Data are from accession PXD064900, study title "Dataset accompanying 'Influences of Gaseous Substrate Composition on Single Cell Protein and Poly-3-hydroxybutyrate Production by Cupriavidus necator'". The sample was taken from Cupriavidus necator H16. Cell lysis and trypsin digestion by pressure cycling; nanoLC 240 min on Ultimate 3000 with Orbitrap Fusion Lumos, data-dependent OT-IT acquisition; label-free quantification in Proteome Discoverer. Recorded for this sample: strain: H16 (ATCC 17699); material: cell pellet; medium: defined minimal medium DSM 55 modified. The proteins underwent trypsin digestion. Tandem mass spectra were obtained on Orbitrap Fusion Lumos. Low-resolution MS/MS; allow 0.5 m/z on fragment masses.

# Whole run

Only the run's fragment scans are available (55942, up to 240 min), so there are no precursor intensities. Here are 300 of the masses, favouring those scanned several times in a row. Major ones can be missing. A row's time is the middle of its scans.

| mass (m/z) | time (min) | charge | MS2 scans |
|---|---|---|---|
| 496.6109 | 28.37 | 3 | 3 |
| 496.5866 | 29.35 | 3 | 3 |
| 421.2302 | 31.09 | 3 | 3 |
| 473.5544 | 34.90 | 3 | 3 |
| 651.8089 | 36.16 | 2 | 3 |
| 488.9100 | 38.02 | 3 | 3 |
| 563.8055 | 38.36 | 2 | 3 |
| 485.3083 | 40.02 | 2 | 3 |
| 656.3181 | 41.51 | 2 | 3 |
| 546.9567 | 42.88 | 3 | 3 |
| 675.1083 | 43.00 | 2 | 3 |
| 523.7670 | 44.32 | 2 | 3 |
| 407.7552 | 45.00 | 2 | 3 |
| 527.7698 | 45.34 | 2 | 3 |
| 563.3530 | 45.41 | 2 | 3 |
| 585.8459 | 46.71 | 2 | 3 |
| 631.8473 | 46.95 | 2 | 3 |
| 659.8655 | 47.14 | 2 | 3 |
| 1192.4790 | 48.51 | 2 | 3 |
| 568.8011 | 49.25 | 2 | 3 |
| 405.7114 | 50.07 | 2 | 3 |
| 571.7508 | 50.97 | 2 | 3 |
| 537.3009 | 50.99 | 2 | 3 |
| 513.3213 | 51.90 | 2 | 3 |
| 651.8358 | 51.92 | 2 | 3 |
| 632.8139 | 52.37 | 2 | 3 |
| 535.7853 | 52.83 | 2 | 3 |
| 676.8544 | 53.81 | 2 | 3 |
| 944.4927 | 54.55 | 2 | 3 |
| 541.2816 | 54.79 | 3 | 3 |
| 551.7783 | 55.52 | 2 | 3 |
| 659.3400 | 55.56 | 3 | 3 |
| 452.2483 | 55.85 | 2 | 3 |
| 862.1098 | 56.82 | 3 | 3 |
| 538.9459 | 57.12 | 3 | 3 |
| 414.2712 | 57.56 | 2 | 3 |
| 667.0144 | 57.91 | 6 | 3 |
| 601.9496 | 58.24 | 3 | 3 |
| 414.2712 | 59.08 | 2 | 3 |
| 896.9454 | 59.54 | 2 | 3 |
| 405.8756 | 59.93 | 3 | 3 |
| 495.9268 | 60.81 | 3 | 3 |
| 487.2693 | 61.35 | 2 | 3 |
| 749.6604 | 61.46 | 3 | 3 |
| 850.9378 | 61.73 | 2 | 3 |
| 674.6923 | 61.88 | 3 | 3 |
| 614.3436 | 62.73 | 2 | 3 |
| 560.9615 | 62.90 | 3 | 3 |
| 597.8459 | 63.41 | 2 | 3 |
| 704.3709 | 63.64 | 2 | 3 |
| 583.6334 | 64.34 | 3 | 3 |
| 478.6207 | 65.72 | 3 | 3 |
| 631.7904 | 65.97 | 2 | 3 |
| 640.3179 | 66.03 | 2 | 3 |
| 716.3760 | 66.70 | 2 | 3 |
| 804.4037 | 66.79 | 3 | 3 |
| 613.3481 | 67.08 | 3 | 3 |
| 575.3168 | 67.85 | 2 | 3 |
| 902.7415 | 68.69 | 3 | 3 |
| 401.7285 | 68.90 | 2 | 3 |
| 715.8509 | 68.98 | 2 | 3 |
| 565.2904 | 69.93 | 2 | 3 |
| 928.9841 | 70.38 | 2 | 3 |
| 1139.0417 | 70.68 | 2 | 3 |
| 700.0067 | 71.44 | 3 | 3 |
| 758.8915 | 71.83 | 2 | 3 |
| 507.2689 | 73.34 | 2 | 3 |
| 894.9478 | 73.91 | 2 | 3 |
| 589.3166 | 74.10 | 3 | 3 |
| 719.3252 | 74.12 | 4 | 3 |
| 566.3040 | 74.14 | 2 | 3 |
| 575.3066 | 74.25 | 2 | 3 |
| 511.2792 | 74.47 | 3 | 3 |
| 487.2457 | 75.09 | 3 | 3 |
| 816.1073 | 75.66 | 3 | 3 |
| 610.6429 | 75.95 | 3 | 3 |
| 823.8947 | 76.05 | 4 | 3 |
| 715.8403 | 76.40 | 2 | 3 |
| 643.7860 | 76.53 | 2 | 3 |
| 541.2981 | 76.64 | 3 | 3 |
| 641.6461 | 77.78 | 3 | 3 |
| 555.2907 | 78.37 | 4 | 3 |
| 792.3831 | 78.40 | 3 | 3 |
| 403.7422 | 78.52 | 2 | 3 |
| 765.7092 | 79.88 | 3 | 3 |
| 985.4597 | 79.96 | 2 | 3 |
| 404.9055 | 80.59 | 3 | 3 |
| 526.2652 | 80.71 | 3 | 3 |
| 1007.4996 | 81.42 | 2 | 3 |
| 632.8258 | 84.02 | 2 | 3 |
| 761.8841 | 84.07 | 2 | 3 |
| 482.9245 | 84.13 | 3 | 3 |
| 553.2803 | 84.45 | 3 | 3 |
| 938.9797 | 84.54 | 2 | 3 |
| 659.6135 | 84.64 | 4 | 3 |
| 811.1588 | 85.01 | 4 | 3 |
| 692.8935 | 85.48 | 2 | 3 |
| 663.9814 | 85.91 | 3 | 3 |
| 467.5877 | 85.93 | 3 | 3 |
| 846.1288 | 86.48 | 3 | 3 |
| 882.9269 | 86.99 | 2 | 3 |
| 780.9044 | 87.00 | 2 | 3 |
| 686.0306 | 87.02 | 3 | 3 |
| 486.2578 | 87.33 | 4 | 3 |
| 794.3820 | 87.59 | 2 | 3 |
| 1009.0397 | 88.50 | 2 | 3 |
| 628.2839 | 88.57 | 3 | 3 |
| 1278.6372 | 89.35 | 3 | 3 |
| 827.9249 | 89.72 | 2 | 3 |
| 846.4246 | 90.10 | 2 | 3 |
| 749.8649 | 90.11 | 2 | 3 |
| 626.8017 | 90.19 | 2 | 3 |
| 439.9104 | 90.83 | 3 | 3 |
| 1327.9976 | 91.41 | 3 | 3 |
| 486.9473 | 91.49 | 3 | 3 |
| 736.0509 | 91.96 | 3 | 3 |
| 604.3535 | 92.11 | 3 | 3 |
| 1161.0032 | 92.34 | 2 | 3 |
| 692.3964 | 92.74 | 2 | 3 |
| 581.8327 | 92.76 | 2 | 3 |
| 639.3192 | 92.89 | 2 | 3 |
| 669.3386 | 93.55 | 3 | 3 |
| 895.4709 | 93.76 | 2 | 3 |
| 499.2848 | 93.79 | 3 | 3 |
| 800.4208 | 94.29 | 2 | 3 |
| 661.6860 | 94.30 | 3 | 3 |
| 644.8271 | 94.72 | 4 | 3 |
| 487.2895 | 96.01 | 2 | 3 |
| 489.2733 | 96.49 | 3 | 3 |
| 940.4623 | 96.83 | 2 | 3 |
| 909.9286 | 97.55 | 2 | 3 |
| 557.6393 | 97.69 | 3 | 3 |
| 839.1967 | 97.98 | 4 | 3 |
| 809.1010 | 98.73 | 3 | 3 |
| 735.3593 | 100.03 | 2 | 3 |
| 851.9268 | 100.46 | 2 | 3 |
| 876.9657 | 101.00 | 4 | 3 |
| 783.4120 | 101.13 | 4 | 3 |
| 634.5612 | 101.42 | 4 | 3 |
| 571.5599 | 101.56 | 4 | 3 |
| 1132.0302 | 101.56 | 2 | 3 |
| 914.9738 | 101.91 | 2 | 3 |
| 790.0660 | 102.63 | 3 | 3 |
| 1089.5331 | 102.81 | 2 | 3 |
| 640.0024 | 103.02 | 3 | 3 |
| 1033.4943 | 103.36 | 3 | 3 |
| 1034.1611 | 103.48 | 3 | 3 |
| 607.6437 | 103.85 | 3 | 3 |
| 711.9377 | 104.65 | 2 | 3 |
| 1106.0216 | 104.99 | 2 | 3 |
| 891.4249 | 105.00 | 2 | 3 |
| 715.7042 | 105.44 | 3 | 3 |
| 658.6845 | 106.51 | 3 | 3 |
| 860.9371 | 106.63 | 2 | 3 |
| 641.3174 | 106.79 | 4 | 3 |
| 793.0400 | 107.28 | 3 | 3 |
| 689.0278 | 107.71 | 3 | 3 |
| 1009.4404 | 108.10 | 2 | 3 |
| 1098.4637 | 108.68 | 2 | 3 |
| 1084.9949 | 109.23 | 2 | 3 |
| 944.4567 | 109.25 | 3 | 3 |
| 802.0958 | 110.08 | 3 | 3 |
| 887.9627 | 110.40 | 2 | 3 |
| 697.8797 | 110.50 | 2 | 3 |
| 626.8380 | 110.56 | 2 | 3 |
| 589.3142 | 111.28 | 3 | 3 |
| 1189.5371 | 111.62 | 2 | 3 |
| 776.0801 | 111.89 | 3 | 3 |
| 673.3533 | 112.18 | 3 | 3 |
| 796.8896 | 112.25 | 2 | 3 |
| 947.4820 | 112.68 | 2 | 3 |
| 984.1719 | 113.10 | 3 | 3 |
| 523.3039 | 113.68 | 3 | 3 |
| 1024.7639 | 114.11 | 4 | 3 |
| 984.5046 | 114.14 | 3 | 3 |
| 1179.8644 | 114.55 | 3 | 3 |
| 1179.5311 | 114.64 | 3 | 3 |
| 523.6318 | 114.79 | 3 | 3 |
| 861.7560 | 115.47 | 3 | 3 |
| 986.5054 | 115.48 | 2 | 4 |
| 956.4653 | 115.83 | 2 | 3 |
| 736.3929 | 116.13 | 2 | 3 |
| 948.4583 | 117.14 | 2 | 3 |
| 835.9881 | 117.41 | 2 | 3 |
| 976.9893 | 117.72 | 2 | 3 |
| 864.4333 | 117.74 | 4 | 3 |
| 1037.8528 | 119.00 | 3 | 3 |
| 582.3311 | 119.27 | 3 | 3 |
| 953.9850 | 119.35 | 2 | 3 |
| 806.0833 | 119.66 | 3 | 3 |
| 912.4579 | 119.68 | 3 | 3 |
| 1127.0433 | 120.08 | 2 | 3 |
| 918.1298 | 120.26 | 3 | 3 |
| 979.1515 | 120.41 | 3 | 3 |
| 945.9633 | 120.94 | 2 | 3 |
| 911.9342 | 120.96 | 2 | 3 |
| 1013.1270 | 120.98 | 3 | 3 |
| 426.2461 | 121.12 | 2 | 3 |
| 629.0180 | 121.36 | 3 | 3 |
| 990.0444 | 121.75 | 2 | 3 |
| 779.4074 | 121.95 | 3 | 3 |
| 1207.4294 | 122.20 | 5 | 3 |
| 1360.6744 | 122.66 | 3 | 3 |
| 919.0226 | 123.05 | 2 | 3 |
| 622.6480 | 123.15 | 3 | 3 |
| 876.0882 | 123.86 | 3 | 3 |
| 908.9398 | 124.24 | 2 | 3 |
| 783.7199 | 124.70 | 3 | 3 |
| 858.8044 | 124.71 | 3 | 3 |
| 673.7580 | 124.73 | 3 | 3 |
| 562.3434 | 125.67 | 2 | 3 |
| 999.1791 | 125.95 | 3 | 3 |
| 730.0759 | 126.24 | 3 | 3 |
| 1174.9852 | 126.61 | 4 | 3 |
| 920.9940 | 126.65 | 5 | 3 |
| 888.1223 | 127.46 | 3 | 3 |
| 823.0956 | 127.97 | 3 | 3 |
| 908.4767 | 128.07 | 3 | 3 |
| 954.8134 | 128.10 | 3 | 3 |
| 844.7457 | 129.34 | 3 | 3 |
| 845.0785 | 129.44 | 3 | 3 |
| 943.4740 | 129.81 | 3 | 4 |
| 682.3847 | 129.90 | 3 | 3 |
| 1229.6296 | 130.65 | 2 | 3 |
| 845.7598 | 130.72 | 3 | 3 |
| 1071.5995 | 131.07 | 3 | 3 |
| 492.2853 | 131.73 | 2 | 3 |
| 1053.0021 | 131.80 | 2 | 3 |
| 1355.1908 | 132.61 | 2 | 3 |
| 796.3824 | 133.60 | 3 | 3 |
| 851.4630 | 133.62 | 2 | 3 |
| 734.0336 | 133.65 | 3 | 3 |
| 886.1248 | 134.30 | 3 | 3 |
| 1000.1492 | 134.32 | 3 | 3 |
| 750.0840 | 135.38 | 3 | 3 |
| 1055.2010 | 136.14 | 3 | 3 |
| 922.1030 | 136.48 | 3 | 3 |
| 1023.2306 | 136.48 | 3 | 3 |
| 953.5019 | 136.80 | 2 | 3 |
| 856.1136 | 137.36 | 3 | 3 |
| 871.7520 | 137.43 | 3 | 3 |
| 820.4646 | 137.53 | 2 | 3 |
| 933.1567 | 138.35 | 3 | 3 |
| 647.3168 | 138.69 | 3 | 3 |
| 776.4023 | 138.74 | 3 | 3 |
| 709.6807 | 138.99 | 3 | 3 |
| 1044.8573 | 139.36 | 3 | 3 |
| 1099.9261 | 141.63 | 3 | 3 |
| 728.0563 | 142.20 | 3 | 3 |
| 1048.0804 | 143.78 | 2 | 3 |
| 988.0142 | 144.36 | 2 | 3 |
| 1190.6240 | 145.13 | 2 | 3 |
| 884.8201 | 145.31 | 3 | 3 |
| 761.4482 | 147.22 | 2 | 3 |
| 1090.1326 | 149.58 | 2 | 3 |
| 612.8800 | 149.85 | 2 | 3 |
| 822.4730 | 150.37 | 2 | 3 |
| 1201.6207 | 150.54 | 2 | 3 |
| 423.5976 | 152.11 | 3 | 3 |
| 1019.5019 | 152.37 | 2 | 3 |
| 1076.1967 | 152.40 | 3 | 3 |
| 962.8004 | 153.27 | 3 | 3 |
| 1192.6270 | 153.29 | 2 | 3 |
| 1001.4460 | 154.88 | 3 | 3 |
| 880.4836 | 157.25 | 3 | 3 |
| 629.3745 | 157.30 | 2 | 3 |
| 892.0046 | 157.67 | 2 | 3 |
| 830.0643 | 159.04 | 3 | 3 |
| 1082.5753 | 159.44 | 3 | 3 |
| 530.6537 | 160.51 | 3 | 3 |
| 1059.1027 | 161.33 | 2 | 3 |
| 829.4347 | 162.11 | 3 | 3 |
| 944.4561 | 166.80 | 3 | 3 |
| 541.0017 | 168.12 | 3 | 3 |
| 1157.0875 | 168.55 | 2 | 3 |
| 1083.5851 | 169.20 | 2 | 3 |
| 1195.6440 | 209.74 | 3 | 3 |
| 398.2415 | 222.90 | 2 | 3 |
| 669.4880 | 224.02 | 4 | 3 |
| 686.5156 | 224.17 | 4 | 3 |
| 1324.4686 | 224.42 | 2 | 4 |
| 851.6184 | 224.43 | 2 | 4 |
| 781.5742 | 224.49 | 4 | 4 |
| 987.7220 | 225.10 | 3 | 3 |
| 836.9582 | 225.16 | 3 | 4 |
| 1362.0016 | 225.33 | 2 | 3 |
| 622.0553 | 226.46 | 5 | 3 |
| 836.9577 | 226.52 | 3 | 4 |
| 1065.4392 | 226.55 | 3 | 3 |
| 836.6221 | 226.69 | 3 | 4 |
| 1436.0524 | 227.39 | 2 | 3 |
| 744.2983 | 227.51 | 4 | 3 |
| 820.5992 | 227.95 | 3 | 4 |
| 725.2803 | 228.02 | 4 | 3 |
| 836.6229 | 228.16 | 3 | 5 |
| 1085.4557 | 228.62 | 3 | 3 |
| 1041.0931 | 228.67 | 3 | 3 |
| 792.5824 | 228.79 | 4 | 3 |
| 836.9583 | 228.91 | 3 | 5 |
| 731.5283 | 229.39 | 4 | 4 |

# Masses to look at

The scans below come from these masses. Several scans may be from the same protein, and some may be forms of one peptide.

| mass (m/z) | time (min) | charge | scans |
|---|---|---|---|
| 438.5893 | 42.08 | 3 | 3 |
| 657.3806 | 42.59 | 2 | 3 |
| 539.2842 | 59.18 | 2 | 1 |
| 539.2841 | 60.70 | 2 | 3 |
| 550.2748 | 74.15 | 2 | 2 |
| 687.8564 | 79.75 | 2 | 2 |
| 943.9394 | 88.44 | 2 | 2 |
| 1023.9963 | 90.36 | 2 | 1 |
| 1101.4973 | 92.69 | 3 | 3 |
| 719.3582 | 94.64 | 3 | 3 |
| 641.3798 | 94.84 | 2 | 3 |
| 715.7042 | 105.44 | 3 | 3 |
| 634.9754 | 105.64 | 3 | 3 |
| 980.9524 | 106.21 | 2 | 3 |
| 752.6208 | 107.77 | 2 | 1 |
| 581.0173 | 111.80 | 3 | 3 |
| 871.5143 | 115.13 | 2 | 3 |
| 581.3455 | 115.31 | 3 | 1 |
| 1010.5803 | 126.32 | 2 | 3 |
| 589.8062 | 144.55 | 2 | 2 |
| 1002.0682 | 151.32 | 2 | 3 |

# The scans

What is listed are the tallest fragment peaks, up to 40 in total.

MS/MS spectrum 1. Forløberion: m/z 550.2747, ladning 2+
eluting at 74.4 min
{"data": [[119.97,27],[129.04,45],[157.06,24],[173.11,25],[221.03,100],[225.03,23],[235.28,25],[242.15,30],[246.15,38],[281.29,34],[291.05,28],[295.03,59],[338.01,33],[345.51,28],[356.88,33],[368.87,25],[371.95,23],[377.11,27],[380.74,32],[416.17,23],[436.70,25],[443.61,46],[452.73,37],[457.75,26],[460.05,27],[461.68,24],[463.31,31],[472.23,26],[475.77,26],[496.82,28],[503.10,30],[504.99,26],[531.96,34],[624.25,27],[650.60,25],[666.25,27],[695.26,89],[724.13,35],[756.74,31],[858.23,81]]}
Matched peaks:
ion	m/z
y3 +SGK	291.05
y6 +FDA	624.25
y7 +A	695.26
y8 +Y	858.23
b2 +GA	129.04
b3 +I	242.15
y5-NH3	460.05
b3-NH3	225.03
a4	377.11
Imm-F	119.97
Matches: {"GAIYAFDASGK": "confident"}

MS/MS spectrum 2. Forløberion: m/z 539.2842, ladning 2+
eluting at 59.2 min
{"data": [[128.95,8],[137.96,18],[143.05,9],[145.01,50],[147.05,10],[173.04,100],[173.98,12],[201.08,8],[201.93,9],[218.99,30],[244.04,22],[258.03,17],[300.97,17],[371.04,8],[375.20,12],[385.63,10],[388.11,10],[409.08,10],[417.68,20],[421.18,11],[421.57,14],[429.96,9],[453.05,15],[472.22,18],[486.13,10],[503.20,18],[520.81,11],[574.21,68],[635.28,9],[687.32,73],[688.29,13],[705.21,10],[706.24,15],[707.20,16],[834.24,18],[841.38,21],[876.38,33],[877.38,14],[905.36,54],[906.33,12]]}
Matched peaks:
ion	m/z
y1 +K	147.05
y3 +QL	388.11
y4 +D	503.20
y5 +A	574.21
y6 +L	687.32
y7 +M(ox)	834.24
y7++	417.68
y8 +A	905.36
b2 +TA	173.04
b3 +A	244.04
y1-H2O	128.95
a2	145.01
b5-H2O or y4-NH3	486.13
y6 iso1	688.29
y8 iso1	906.33
Matches: {"TAAM(ox)LADQLK": "confident"}

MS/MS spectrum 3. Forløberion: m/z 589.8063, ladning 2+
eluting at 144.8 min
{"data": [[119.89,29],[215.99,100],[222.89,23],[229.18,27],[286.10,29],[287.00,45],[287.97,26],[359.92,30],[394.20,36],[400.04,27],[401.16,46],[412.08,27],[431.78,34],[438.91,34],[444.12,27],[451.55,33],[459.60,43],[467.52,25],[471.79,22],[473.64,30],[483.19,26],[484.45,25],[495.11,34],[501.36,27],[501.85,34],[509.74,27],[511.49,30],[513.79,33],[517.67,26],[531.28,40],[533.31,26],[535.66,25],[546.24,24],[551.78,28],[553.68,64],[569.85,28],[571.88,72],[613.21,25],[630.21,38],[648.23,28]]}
Matched peaks:
ion	m/z
y5	531.28
b2 +SQ	215.99
b5 +LTA	501.36
b6 +F	648.23
y3-NH3	286.10
b4-H2O	412.08
b5-H2O	483.19
Imm-F	119.89
Matches: {"SQLTAFLDGNL": "probable"}

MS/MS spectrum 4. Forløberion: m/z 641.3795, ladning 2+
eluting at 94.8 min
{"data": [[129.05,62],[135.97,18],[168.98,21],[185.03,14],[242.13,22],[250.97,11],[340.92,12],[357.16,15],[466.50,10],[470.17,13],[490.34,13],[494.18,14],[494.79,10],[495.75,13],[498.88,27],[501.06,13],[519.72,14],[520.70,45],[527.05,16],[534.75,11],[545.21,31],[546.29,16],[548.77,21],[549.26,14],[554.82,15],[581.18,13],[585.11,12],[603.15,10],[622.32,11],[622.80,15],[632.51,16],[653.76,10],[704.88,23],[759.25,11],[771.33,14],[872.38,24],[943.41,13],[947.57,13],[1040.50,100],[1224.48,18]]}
Matched peaks:
ion	m/z
y4	545.21
y6 +DV	759.25
y7 +L	872.38
y8 +A	943.41
y9 +P	1040.50
y9++	520.70
b2 +KL	242.13
b9++	490.34
prec-H2O++	632.51
Matches: {"KLPALDVLEQR": "confident"}

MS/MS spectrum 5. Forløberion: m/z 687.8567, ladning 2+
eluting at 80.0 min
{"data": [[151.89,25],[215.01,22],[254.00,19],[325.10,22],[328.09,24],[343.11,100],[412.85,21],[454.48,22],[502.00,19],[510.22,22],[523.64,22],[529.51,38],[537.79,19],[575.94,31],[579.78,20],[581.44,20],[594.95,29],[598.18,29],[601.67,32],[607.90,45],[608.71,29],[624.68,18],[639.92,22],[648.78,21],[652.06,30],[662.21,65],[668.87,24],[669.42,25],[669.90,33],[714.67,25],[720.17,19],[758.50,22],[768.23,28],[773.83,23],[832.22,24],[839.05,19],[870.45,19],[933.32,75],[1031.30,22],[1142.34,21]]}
Matched peaks:
ion	m/z
y6	662.21
y8 +GL	832.22
y9 +T	933.32
b3 +LND	343.11
y2-NH3	215.01
b3-H2O	325.10
Matches: {"LNDVTGLPM(ox)VSGR": "probable"}

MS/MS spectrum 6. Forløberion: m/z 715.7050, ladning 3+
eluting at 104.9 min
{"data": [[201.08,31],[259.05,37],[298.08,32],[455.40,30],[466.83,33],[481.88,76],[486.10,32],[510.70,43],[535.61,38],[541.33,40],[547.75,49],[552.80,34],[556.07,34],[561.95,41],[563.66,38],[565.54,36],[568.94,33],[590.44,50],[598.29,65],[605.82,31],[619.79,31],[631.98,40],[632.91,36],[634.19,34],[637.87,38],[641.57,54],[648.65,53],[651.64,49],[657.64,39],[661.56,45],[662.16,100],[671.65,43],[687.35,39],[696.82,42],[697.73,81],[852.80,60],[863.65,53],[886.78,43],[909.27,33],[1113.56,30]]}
Matched peaks:
ion	m/z
y6	662.16
y16++	886.78
y19+++ +VSE	696.82
b5	486.10
b10	1113.56
b12++ +VT	657.64
Matches: {"GVSEIERLNDVTGLPM(ox)VSGR": "probable"}

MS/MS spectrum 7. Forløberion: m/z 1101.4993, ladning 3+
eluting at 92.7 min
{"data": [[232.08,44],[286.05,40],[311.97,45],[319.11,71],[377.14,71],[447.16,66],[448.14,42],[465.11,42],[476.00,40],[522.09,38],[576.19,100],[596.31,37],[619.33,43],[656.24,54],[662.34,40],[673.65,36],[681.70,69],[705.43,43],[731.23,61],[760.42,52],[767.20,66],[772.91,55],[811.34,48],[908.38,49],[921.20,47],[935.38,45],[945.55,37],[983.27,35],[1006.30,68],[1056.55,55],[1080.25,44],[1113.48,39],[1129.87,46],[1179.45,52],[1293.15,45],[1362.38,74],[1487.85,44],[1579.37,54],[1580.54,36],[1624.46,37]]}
Matched peaks:
ion	m/z
y2 +GR	232.08
y3 +S	319.11
y5 +GA	447.16
y6 +E	576.19
y8 +AL	760.42
y18++	921.20
y22++	1113.48
b7	767.20
b9 +PA	935.38
b14	1362.38
b16 +VY	1624.46
Matches: {"SGPYSM(ox)QPAAAGNNVYVSSNNGNVM(ox)ALEGASGR": "probable"}

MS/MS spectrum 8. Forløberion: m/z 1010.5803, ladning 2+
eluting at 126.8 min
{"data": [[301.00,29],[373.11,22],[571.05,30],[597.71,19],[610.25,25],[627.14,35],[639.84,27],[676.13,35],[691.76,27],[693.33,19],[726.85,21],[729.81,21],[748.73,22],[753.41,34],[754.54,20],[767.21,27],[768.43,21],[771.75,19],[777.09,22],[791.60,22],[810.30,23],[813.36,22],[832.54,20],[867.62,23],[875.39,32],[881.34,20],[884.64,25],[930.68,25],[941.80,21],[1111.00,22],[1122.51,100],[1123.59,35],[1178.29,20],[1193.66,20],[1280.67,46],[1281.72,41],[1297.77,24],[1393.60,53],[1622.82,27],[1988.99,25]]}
Matched peaks:
ion	m/z
y3 +VVR	373.11
y8	813.36
y11 +PLV	1122.51
y12 +A	1193.66
y12++	597.71
y13 +S	1280.67
y14 +L	1393.60
b6	627.14
b6-NH3	610.25
b8-NH3	810.30
b9-NH3	881.34
y11 iso1	1123.59
y13 iso1	1281.72
Matches: {"QVNGEVLSAPLVGNGLVVVR": "probable"}

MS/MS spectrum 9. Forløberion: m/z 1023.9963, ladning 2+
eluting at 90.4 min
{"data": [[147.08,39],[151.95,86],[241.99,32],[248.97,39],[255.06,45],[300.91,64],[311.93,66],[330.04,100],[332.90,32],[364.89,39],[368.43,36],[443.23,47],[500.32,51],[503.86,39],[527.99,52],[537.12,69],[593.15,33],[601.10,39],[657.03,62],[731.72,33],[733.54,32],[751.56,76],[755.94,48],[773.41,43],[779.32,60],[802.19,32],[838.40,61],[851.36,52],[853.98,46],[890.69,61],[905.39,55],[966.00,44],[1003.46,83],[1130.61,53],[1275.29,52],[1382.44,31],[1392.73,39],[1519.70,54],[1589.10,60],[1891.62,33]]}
Matched peaks:
ion	m/z
y1 +K	147.08
y3 +GE	332.90
y17	1519.70
b8	773.41
Matches: {"ADLDLTSGPGSDGSVTAVAGEK": "possible"}

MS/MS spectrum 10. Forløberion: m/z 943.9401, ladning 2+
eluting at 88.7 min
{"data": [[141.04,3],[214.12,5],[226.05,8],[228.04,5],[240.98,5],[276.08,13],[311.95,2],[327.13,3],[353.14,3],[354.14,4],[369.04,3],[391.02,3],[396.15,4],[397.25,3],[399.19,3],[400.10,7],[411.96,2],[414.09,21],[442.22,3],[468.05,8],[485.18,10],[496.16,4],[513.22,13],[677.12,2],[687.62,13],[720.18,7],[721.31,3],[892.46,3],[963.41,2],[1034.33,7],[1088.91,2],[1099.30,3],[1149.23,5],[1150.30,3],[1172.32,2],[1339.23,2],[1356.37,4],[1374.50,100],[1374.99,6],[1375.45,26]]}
Matched peaks:
ion	m/z
y2 +TR	276.08
y3 +D	391.02
y8	892.46
y9 +A	963.41
y13	1374.50
y13++	687.62
b4	414.09
b5 +V	513.22
y13-H2O	1356.37
b4-H2O	396.15
b5-NH3	496.16
a5	485.18
Matches: {"ADLNVPQDAAGDITDDTR": "confident"}

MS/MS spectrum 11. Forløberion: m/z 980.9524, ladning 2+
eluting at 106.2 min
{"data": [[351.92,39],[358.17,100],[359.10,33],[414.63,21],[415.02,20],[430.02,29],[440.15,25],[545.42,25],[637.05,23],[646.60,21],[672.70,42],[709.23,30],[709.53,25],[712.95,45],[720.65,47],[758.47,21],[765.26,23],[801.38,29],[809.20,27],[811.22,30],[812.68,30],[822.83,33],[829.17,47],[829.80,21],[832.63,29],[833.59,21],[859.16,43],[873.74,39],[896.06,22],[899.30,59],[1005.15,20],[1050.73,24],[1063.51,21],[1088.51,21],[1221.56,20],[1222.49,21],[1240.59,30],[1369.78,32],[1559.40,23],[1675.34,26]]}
Matched peaks:
ion	m/z
y4	358.17
y7 +M(ox)GF	709.23
y13	1221.56
b8	811.22
y4 iso1	359.10
Matches: {"ASM(ox)GMVFAGDGIVM(ox)GFPGGK": "unlikely", "ASMGM(ox)VFAGDGIVM(ox)GFPGGK": "unlikely"}

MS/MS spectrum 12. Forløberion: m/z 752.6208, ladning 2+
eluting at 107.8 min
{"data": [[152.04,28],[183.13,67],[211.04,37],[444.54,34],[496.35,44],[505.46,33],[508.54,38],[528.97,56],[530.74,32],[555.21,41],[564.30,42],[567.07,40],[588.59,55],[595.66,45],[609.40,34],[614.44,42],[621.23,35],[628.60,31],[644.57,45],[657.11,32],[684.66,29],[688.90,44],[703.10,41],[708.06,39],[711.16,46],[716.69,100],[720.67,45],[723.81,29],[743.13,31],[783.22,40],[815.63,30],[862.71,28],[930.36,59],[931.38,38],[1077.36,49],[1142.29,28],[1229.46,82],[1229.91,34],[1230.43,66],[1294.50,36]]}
Matched peaks: nothing assigned
Matches: not identified

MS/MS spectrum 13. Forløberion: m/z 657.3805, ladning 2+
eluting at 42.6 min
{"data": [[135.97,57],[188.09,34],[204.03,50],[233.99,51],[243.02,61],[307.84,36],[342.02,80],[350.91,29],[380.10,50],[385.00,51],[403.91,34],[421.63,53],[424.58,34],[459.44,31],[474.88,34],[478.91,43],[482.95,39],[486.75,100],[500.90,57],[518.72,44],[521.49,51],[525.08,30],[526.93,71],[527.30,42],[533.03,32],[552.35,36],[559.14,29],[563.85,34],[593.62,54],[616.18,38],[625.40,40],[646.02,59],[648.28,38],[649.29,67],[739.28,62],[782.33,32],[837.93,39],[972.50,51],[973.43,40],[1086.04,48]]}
Matched peaks:
ion	m/z
y2 +SK	233.99
y10	972.50
y10++	486.75
b3 +NGA	243.02
b4 +V	342.02
prec-H2O++	648.28
y10 iso1	973.43
Matches: {"NGAVAAQKVGALSK": "probable"}

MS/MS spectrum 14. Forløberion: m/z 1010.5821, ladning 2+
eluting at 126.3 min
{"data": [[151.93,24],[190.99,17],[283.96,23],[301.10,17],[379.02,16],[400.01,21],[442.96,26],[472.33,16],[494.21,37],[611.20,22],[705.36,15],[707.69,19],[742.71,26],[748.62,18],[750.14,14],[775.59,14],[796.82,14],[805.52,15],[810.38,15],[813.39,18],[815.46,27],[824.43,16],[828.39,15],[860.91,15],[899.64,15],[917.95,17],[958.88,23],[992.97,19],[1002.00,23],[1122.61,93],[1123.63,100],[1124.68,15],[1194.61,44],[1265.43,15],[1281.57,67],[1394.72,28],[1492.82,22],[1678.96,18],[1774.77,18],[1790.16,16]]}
Matched peaks:
ion	m/z
y4	472.33
y8	813.39
y11 +PLV	1122.61
y15	1492.82
y17 +GE	1678.96
b8-NH3	810.38
Matches: {"QVNGEVLSAPLVGNGLVVVR": "probable"}

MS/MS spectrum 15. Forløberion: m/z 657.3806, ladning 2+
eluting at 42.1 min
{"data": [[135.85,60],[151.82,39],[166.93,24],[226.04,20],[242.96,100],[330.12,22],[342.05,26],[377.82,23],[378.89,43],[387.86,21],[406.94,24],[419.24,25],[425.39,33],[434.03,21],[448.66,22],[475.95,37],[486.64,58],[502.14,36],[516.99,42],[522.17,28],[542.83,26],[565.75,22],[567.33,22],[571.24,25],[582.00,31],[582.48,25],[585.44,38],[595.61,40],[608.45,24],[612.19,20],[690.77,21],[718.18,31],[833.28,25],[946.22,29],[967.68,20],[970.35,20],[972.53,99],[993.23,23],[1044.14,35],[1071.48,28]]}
Same precursor as scan 13. Shared peaks include scan 13's b3, b4, y10 and y10++.
Matched peaks:
ion	m/z
y10	972.53
y10++	486.64
y11 +V	1071.48
b3 +NGA	242.96
b4 +V	342.05
b7 +AAQ	612.19
b10++ +KVG	448.66
y3-NH3	330.12
b3-NH3	226.04
Matches: {"NGAVAAQKVGALSK": "probable"}

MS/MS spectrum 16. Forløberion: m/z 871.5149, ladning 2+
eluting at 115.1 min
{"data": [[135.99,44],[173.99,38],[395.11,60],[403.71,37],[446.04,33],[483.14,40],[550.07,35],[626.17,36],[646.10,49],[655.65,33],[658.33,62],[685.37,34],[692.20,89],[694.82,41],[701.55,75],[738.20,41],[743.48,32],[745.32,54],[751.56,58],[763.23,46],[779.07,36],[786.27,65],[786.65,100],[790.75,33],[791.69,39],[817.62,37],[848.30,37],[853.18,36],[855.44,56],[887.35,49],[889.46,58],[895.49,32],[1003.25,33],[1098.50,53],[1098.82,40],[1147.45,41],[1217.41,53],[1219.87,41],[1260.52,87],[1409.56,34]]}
Matched peaks: nothing assigned
Matches: none found

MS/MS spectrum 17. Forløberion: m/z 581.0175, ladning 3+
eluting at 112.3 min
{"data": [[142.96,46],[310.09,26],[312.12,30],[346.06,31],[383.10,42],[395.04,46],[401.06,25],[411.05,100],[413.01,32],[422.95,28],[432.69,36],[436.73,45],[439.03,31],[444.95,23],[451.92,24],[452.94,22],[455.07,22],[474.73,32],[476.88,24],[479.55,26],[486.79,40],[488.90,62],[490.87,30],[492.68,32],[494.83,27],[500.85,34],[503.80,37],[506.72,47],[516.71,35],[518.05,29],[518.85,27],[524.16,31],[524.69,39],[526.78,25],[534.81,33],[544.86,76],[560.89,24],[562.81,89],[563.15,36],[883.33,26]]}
Matched peaks:
ion	m/z
y3 +AQK	346.06
y11+++	383.10
y15+++	524.69
b9++	492.68
Matches: {"GIPTLILFKNGAVAAQK": "possible"}

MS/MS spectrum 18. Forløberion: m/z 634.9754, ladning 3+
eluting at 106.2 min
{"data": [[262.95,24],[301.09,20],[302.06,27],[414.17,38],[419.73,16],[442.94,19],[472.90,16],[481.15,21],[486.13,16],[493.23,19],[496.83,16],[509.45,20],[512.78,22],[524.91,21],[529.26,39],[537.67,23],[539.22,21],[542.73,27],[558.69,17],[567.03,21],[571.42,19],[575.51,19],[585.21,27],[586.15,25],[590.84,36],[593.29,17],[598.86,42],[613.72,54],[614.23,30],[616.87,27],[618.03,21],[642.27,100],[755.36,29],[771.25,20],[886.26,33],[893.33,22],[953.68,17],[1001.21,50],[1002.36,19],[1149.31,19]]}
Matched peaks:
ion	m/z
y3 +GPK	301.09
y4 +I	414.17
y5 +D	529.26
y6 +L	642.27
y7 +I	755.36
y9++ +DM(ox)	509.45
y10++ +D	567.03
b4	486.13
b5 +V	585.21
b7 +AD	771.25
b8 +D	886.26
b9 +D	1001.21
b9 iso1	1002.36
Matches: {"DVRDVADDDM(ox)ILDIGPK": "confident"}

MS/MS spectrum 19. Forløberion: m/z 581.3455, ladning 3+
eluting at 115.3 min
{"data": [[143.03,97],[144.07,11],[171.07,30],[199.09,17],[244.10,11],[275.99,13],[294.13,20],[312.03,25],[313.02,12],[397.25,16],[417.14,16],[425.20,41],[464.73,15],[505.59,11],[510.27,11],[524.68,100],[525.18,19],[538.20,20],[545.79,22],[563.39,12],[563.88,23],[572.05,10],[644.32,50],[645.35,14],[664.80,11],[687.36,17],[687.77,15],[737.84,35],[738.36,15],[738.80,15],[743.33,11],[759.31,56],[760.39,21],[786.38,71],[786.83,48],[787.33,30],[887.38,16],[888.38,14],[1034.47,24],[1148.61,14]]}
Matched peaks:
ion	m/z
y4	417.14
y6++ +AV	294.13
y7 +G	644.32
y8 +N(deam)	759.31
y9 +K	887.38
y10 +F	1034.47
y13++ +LIL	687.36
y14++ +T	737.84
y15++ +P	786.38
y15+++	524.68
b2 +GI	171.07
a2	143.03
y7 iso1	645.35
y8 iso1	760.39
Matches: {"GIPTLILFKN(deam)GAVAAQK": "probable"}

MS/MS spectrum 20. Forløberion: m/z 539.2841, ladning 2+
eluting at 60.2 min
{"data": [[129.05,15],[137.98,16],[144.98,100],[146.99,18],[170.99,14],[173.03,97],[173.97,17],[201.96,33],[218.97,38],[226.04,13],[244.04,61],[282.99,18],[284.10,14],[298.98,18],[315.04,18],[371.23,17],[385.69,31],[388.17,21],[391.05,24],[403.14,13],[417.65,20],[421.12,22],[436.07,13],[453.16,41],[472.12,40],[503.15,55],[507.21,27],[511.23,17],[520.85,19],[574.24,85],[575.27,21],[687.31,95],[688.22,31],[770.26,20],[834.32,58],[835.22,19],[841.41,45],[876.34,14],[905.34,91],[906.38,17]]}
Same precursor as scan 2. The peaks in common include scan 2's y1, y3, y4, y5, y6, y7, y7++ and y8.
Matched peaks:
ion	m/z
y1 +K	146.99
y3 +QL	388.17
y4 +D	503.15
y5 +A	574.24
y6 +L	687.31
y7 +M(ox)	834.32
y7++	417.65
y8 +A	905.34
y8++	453.16
b2 +TA	173.03
b3 +A	244.04
b4 +M(ox)	391.05
y1-H2O	129.05
y3-NH3	371.23
b3-H2O	226.04
a2	144.98
y6 iso1	688.22
y7 iso1	835.22
y8 iso1	906.38
Matches: {"TAAM(ox)LADQLK": "confident"}

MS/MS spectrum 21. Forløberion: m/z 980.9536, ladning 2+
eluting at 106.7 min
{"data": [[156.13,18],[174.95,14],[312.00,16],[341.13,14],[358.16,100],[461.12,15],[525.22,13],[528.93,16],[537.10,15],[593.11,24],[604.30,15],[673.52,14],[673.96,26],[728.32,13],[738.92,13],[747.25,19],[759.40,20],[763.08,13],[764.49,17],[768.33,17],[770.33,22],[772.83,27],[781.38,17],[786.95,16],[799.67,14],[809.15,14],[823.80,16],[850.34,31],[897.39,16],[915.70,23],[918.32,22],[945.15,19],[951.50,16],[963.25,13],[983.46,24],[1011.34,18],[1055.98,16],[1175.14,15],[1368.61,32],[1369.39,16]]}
Matched peaks:
ion	m/z
y4	358.16
y14	1368.61
b6	593.11
b10	983.46
y4-NH3	341.13
b9-H2O	850.34
Matches: {"ASM(ox)GMVFAGDGIVM(ox)GFPGGK": "possible", "ASMGM(ox)VFAGDGIVM(ox)GFPGGK": "possible"}

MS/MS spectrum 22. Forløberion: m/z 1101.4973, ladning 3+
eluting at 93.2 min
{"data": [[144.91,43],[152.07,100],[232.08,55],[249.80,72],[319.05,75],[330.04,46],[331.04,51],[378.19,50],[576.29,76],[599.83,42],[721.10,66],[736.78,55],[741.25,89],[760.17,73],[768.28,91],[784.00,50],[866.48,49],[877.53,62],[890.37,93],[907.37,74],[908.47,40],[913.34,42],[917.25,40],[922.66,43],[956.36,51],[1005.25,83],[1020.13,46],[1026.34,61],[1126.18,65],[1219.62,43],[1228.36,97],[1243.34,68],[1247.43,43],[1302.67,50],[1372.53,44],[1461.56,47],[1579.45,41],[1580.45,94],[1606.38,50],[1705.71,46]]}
Same precursor as scan 7. The peaks in common include that scan's y2, y3, y6 and y8.
Matched peaks:
ion	m/z
y2 +GR	232.08
y3 +S	319.05
y6 +EGA	576.29
y8 +AL	760.17
y9 +M(ox)	907.37
b2 +SG	144.91
b15	1461.56
y31++ or y16	1579.45
y9 iso1	908.47
Matches: {"SGPYSM(ox)QPAAAGNNVYVSSNNGNVM(ox)ALEGASGR": "probable"}

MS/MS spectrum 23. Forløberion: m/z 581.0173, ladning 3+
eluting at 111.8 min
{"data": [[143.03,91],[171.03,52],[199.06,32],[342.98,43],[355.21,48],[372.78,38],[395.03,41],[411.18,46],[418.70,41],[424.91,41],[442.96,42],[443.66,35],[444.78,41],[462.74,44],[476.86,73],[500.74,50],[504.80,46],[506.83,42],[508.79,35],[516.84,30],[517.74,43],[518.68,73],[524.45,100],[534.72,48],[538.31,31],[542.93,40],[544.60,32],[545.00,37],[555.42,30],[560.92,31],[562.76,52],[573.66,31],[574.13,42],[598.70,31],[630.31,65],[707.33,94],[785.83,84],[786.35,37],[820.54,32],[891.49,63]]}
Matched peaks:
ion	m/z
y9++	443.66
y10++ +F	517.74
y11++ +L	574.13
y12++ +I	630.31
y15++ +PTL	785.83
b2 +GI	171.03
a2	143.03
Matches: {"GIPTLILFKNGAVAAQK": "probable"}

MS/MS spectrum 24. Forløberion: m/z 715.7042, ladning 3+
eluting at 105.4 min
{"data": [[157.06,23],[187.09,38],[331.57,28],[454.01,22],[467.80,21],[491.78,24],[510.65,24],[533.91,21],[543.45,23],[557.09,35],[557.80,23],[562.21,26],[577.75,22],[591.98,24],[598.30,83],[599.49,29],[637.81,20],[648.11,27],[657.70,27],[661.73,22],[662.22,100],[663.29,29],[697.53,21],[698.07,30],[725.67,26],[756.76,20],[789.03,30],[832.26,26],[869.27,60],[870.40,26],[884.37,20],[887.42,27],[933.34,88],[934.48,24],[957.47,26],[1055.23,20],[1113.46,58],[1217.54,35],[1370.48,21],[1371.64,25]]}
Compared with scan 5, this peptide measures about 770.39 Da heavier. The peaks in common include scan 5's y6, y8 and y9. Shifted by that mass: that scan's b3 to 1113.46 (b10 here).
Matched peaks:
ion	m/z
y6	662.22
y6++	331.57
y8 +GL	832.26
y9 +T	933.34
y16++	887.42
y16+++	591.98
b4++	187.09
b8	884.37
b10 +ND	1113.46
b10++	557.09
b13 +VTG	1370.48
b18++	957.47
y14-H2O++	756.76
b2 or y1-H2O	157.06
b12++ or y18-H2O+++	657.70
y6 iso1	663.29
y9 iso1	934.48
Matches: {"GVSEIERLNDVTGLPM(ox)VSGR": "probable"}

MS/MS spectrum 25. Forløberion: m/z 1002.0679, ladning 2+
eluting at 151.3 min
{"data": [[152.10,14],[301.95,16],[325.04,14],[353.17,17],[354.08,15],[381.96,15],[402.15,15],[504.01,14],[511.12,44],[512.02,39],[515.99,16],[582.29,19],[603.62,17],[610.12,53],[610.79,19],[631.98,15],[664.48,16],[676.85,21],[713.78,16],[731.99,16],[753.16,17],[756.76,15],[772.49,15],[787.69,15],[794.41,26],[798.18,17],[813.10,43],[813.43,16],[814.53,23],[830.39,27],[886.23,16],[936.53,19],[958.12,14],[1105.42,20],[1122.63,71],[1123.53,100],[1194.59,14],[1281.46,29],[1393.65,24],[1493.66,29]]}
Compared with scan 8, the neutral mass is about 17.02 Da lighter. Shared peaks include that scan's y8, y11 and y14. Moved by the same mass: that scan's b6 to 610.12.
Matched peaks:
ion	m/z
y8	813.10
y11 +PLV	1122.63
y14 +LSA	1393.65
b3 +(pyro)-QVN	325.04
b4 +G	381.96
b5 +E	511.12
b6 +V	610.12
y13-H2O++	631.98
a6	582.29
Matches: {"(pyro)-QVNGEVLSAPLVGNGLVVVR": "probable"}

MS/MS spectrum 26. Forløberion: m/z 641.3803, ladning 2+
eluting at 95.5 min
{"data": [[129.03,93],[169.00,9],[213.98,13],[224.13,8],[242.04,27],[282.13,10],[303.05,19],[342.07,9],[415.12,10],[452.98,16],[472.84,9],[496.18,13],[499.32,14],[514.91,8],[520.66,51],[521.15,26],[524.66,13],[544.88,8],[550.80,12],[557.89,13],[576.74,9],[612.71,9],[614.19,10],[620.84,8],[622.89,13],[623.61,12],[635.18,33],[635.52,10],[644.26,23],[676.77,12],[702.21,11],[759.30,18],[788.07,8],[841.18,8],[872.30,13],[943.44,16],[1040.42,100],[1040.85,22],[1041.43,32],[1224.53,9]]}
The same precursor as scan 4. Shared peaks include scan 4's b2, y6, y7, y8, y9 and y9++.
Matched peaks:
ion	m/z
y2 +QR	303.05
y5 +VLE	644.26
y6 +D	759.30
y7 +L	872.30
y8 +A	943.44
y9 +P	1040.42
y9++	520.66
b2 +KL	242.04
y3-NH3	415.12
b2-H2O	224.13
a2	213.98
Matches: {"KLPALDVLEQR": "confident"}

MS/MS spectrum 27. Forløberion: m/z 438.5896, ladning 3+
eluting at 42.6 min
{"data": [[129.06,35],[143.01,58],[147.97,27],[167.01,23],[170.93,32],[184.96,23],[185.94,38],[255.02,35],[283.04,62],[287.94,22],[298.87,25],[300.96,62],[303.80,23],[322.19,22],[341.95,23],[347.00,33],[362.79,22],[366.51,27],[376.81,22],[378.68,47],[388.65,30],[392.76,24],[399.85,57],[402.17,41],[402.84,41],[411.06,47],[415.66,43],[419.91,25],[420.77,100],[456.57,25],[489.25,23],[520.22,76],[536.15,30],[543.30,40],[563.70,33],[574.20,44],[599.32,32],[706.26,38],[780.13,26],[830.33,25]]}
Matched peaks:
ion	m/z
y3 +LSK	347.00
y6 +VGA	574.20
y6++	287.94
y8 +QK	830.33
y8++	415.66
y11++ +VAA	536.15
y1-H2O	129.06
Matches: {"NGAVAAQKVGALSK": "probable"}

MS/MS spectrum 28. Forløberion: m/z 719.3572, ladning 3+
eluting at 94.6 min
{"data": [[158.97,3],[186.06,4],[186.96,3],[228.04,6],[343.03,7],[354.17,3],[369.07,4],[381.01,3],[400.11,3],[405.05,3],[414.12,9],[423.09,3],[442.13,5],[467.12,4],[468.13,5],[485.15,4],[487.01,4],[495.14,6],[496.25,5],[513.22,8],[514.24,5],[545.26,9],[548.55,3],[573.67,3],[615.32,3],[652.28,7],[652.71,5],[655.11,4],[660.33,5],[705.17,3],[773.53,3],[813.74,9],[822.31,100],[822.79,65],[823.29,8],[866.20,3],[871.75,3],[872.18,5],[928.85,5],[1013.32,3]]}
Compared with scan 10, the neutral mass is about 269.18 Da heavier. Shared peaks include scan 10's b4 and b5. Shifted by that mass, divided by the ion's charge: scan 10's y2 to 545.26 (y4 here), y3 to 660.33 (y5 here), y13++ to 822.31 (y15++ here).
Matched peaks:
ion	m/z
y4	545.26
y5 +D	660.33
y12++	652.28
y15++ +PQD	822.31
y16++ +V	872.18
y17++ +N	928.85
b4	414.12
b5 +V	513.22
a2	158.97
y15-H2O++ or y15-NH3++	813.74
Matches: {"ADLNVPQDAAGDITDDTRIR": "probable"}

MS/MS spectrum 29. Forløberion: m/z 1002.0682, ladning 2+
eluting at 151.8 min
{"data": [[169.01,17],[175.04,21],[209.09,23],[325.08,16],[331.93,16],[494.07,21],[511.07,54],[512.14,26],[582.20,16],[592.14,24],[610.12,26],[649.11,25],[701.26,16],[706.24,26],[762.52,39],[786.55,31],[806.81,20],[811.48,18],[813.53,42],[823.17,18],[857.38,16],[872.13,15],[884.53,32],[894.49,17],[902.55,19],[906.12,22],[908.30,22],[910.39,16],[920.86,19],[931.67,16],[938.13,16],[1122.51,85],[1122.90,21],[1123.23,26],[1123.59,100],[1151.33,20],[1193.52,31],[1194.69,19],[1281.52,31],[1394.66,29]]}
The same precursor as scan 25. Shared peaks include that scan's b3, b5, b6, y8 and y11.
Matched peaks:
ion	m/z
y1 +R	175.04
y8	813.53
y11 +PLV	1122.51
y12 +A	1193.52
y16++	811.48
b3 +(pyro)-QVN	325.08
b5 +GE	511.07
b6 +V	610.12
y9-H2O	894.49
b5-NH3	494.07
b6-H2O	592.14
b7-NH3	706.24
a6	582.20
y12 iso1	1194.69
Matches: {"(pyro)-QVNGEVLSAPLVGNGLVVVR": "probable"}

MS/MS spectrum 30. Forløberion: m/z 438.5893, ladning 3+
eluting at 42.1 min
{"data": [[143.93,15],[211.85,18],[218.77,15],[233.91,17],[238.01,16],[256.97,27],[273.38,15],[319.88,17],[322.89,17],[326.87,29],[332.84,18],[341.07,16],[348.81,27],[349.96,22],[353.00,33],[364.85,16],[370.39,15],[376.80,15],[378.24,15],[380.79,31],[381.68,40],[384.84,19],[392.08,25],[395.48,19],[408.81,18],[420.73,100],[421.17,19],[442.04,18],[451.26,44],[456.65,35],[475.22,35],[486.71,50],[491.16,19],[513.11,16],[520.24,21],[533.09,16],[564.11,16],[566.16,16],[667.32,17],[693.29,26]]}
Matched peaks:
ion	m/z
y5	475.22
y9++	451.26
y10++ +A	486.71
y12+++ +AV	381.68
b9++	420.73
Matches: {"NGAVAAQKVGALSK": "probable"}

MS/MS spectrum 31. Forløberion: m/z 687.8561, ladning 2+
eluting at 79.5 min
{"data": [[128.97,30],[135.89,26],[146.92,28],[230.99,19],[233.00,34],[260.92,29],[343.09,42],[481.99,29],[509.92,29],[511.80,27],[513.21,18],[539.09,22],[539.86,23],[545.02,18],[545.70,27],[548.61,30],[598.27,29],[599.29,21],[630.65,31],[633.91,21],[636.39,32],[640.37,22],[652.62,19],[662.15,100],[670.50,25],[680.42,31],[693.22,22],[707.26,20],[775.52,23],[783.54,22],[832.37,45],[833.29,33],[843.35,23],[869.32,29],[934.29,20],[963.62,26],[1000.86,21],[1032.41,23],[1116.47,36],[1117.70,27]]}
The same precursor as scan 5. The peaks in common include scan 5's b3, y6 and y8.
Matched peaks:
ion	m/z
y6	662.15
y7 +L	775.52
y8 +G	832.37
y10 +VT	1032.41
b3 +LND	343.09
Matches: {"LNDVTGLPM(ox)VSGR": "probable"}

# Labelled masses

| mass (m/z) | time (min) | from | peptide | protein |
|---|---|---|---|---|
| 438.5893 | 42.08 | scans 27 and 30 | NGAVAAQKVGALSK | trxA |
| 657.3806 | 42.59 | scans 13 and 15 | NGAVAAQKVGALSK | trxA |
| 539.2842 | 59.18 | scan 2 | TAAM(ox)LADQLK | cbbKP |
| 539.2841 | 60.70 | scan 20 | TAAM(ox)LADQLK | cbbKP |
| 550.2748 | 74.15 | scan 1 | GAIYAFDASGK | bamB |
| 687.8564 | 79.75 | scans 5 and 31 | LNDVTGLPM(ox)VSGR | bamB |
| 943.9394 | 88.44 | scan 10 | ADLNVPQDAAGDITDDTR | cbbKP |
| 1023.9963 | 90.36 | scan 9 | ADLDLTSGPGSDGSVTAVAGEK (uncertain) | bamB, if the peptide is right |
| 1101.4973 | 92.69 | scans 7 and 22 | SGPYSM(ox)QPAAAGNNVYVSSNNGNVM(ox)ALEGASGR | bamB |
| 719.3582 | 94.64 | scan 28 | ADLNVPQDAAGDITDDTRIR | cbbKP |
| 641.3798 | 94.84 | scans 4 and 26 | KLPALDVLEQR | cbbKP |
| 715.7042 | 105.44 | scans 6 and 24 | GVSEIERLNDVTGLPM(ox)VSGR | bamB |
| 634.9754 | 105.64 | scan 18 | DVRDVADDDM(ox)ILDIGPK | cbbKP |
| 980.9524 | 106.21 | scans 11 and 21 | ASM(ox)GMVFAGDGIVM(ox)GFPGGK (site uncertain) | bamB |
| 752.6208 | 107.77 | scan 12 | unlabelled | - |
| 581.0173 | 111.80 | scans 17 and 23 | GIPTLILFKNGAVAAQK | trxA |
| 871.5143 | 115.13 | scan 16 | unlabelled | - |
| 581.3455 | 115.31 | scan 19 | GIPTLILFKN(deam)GAVAAQK | trxA |
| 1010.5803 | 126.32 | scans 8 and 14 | QVNGEVLSAPLVGNGLVVVR | bamB |
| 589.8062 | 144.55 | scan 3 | SQLTAFLDGNL | trxA |
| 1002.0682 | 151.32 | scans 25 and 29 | (pyro)-QVNGEVLSAPLVGNGLVVVR | bamB |

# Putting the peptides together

- Scans 1, 5, 6, 7, 8, 14, 21, 22, 24, 25, 29 and 31: 6 peptides of Outer membrane protein assembly factor BamB (bamB, A0A1K0IRI4). These scans cover residues 67-99, 128-138, 144-163, 194-213 and 235-254 of its 391 residues. Scans 9 and 11 may belong here too.
- Scans 2, 4, 10, 18, 20, 26 and 28: 5 peptides of Phosphoglycerate kinase, plasmid (cbbKP, P50320). These scans cover residues 38-57, 298-324 and 399-409 of its 412 residues.
- Scans 3, 13, 15, 19, 23, 27 and 30: 3 peptides of Thioredoxin (trxA, Q0K932). These scans cover residues 75-108 of its 108 residues. Scan 17 may belong here too.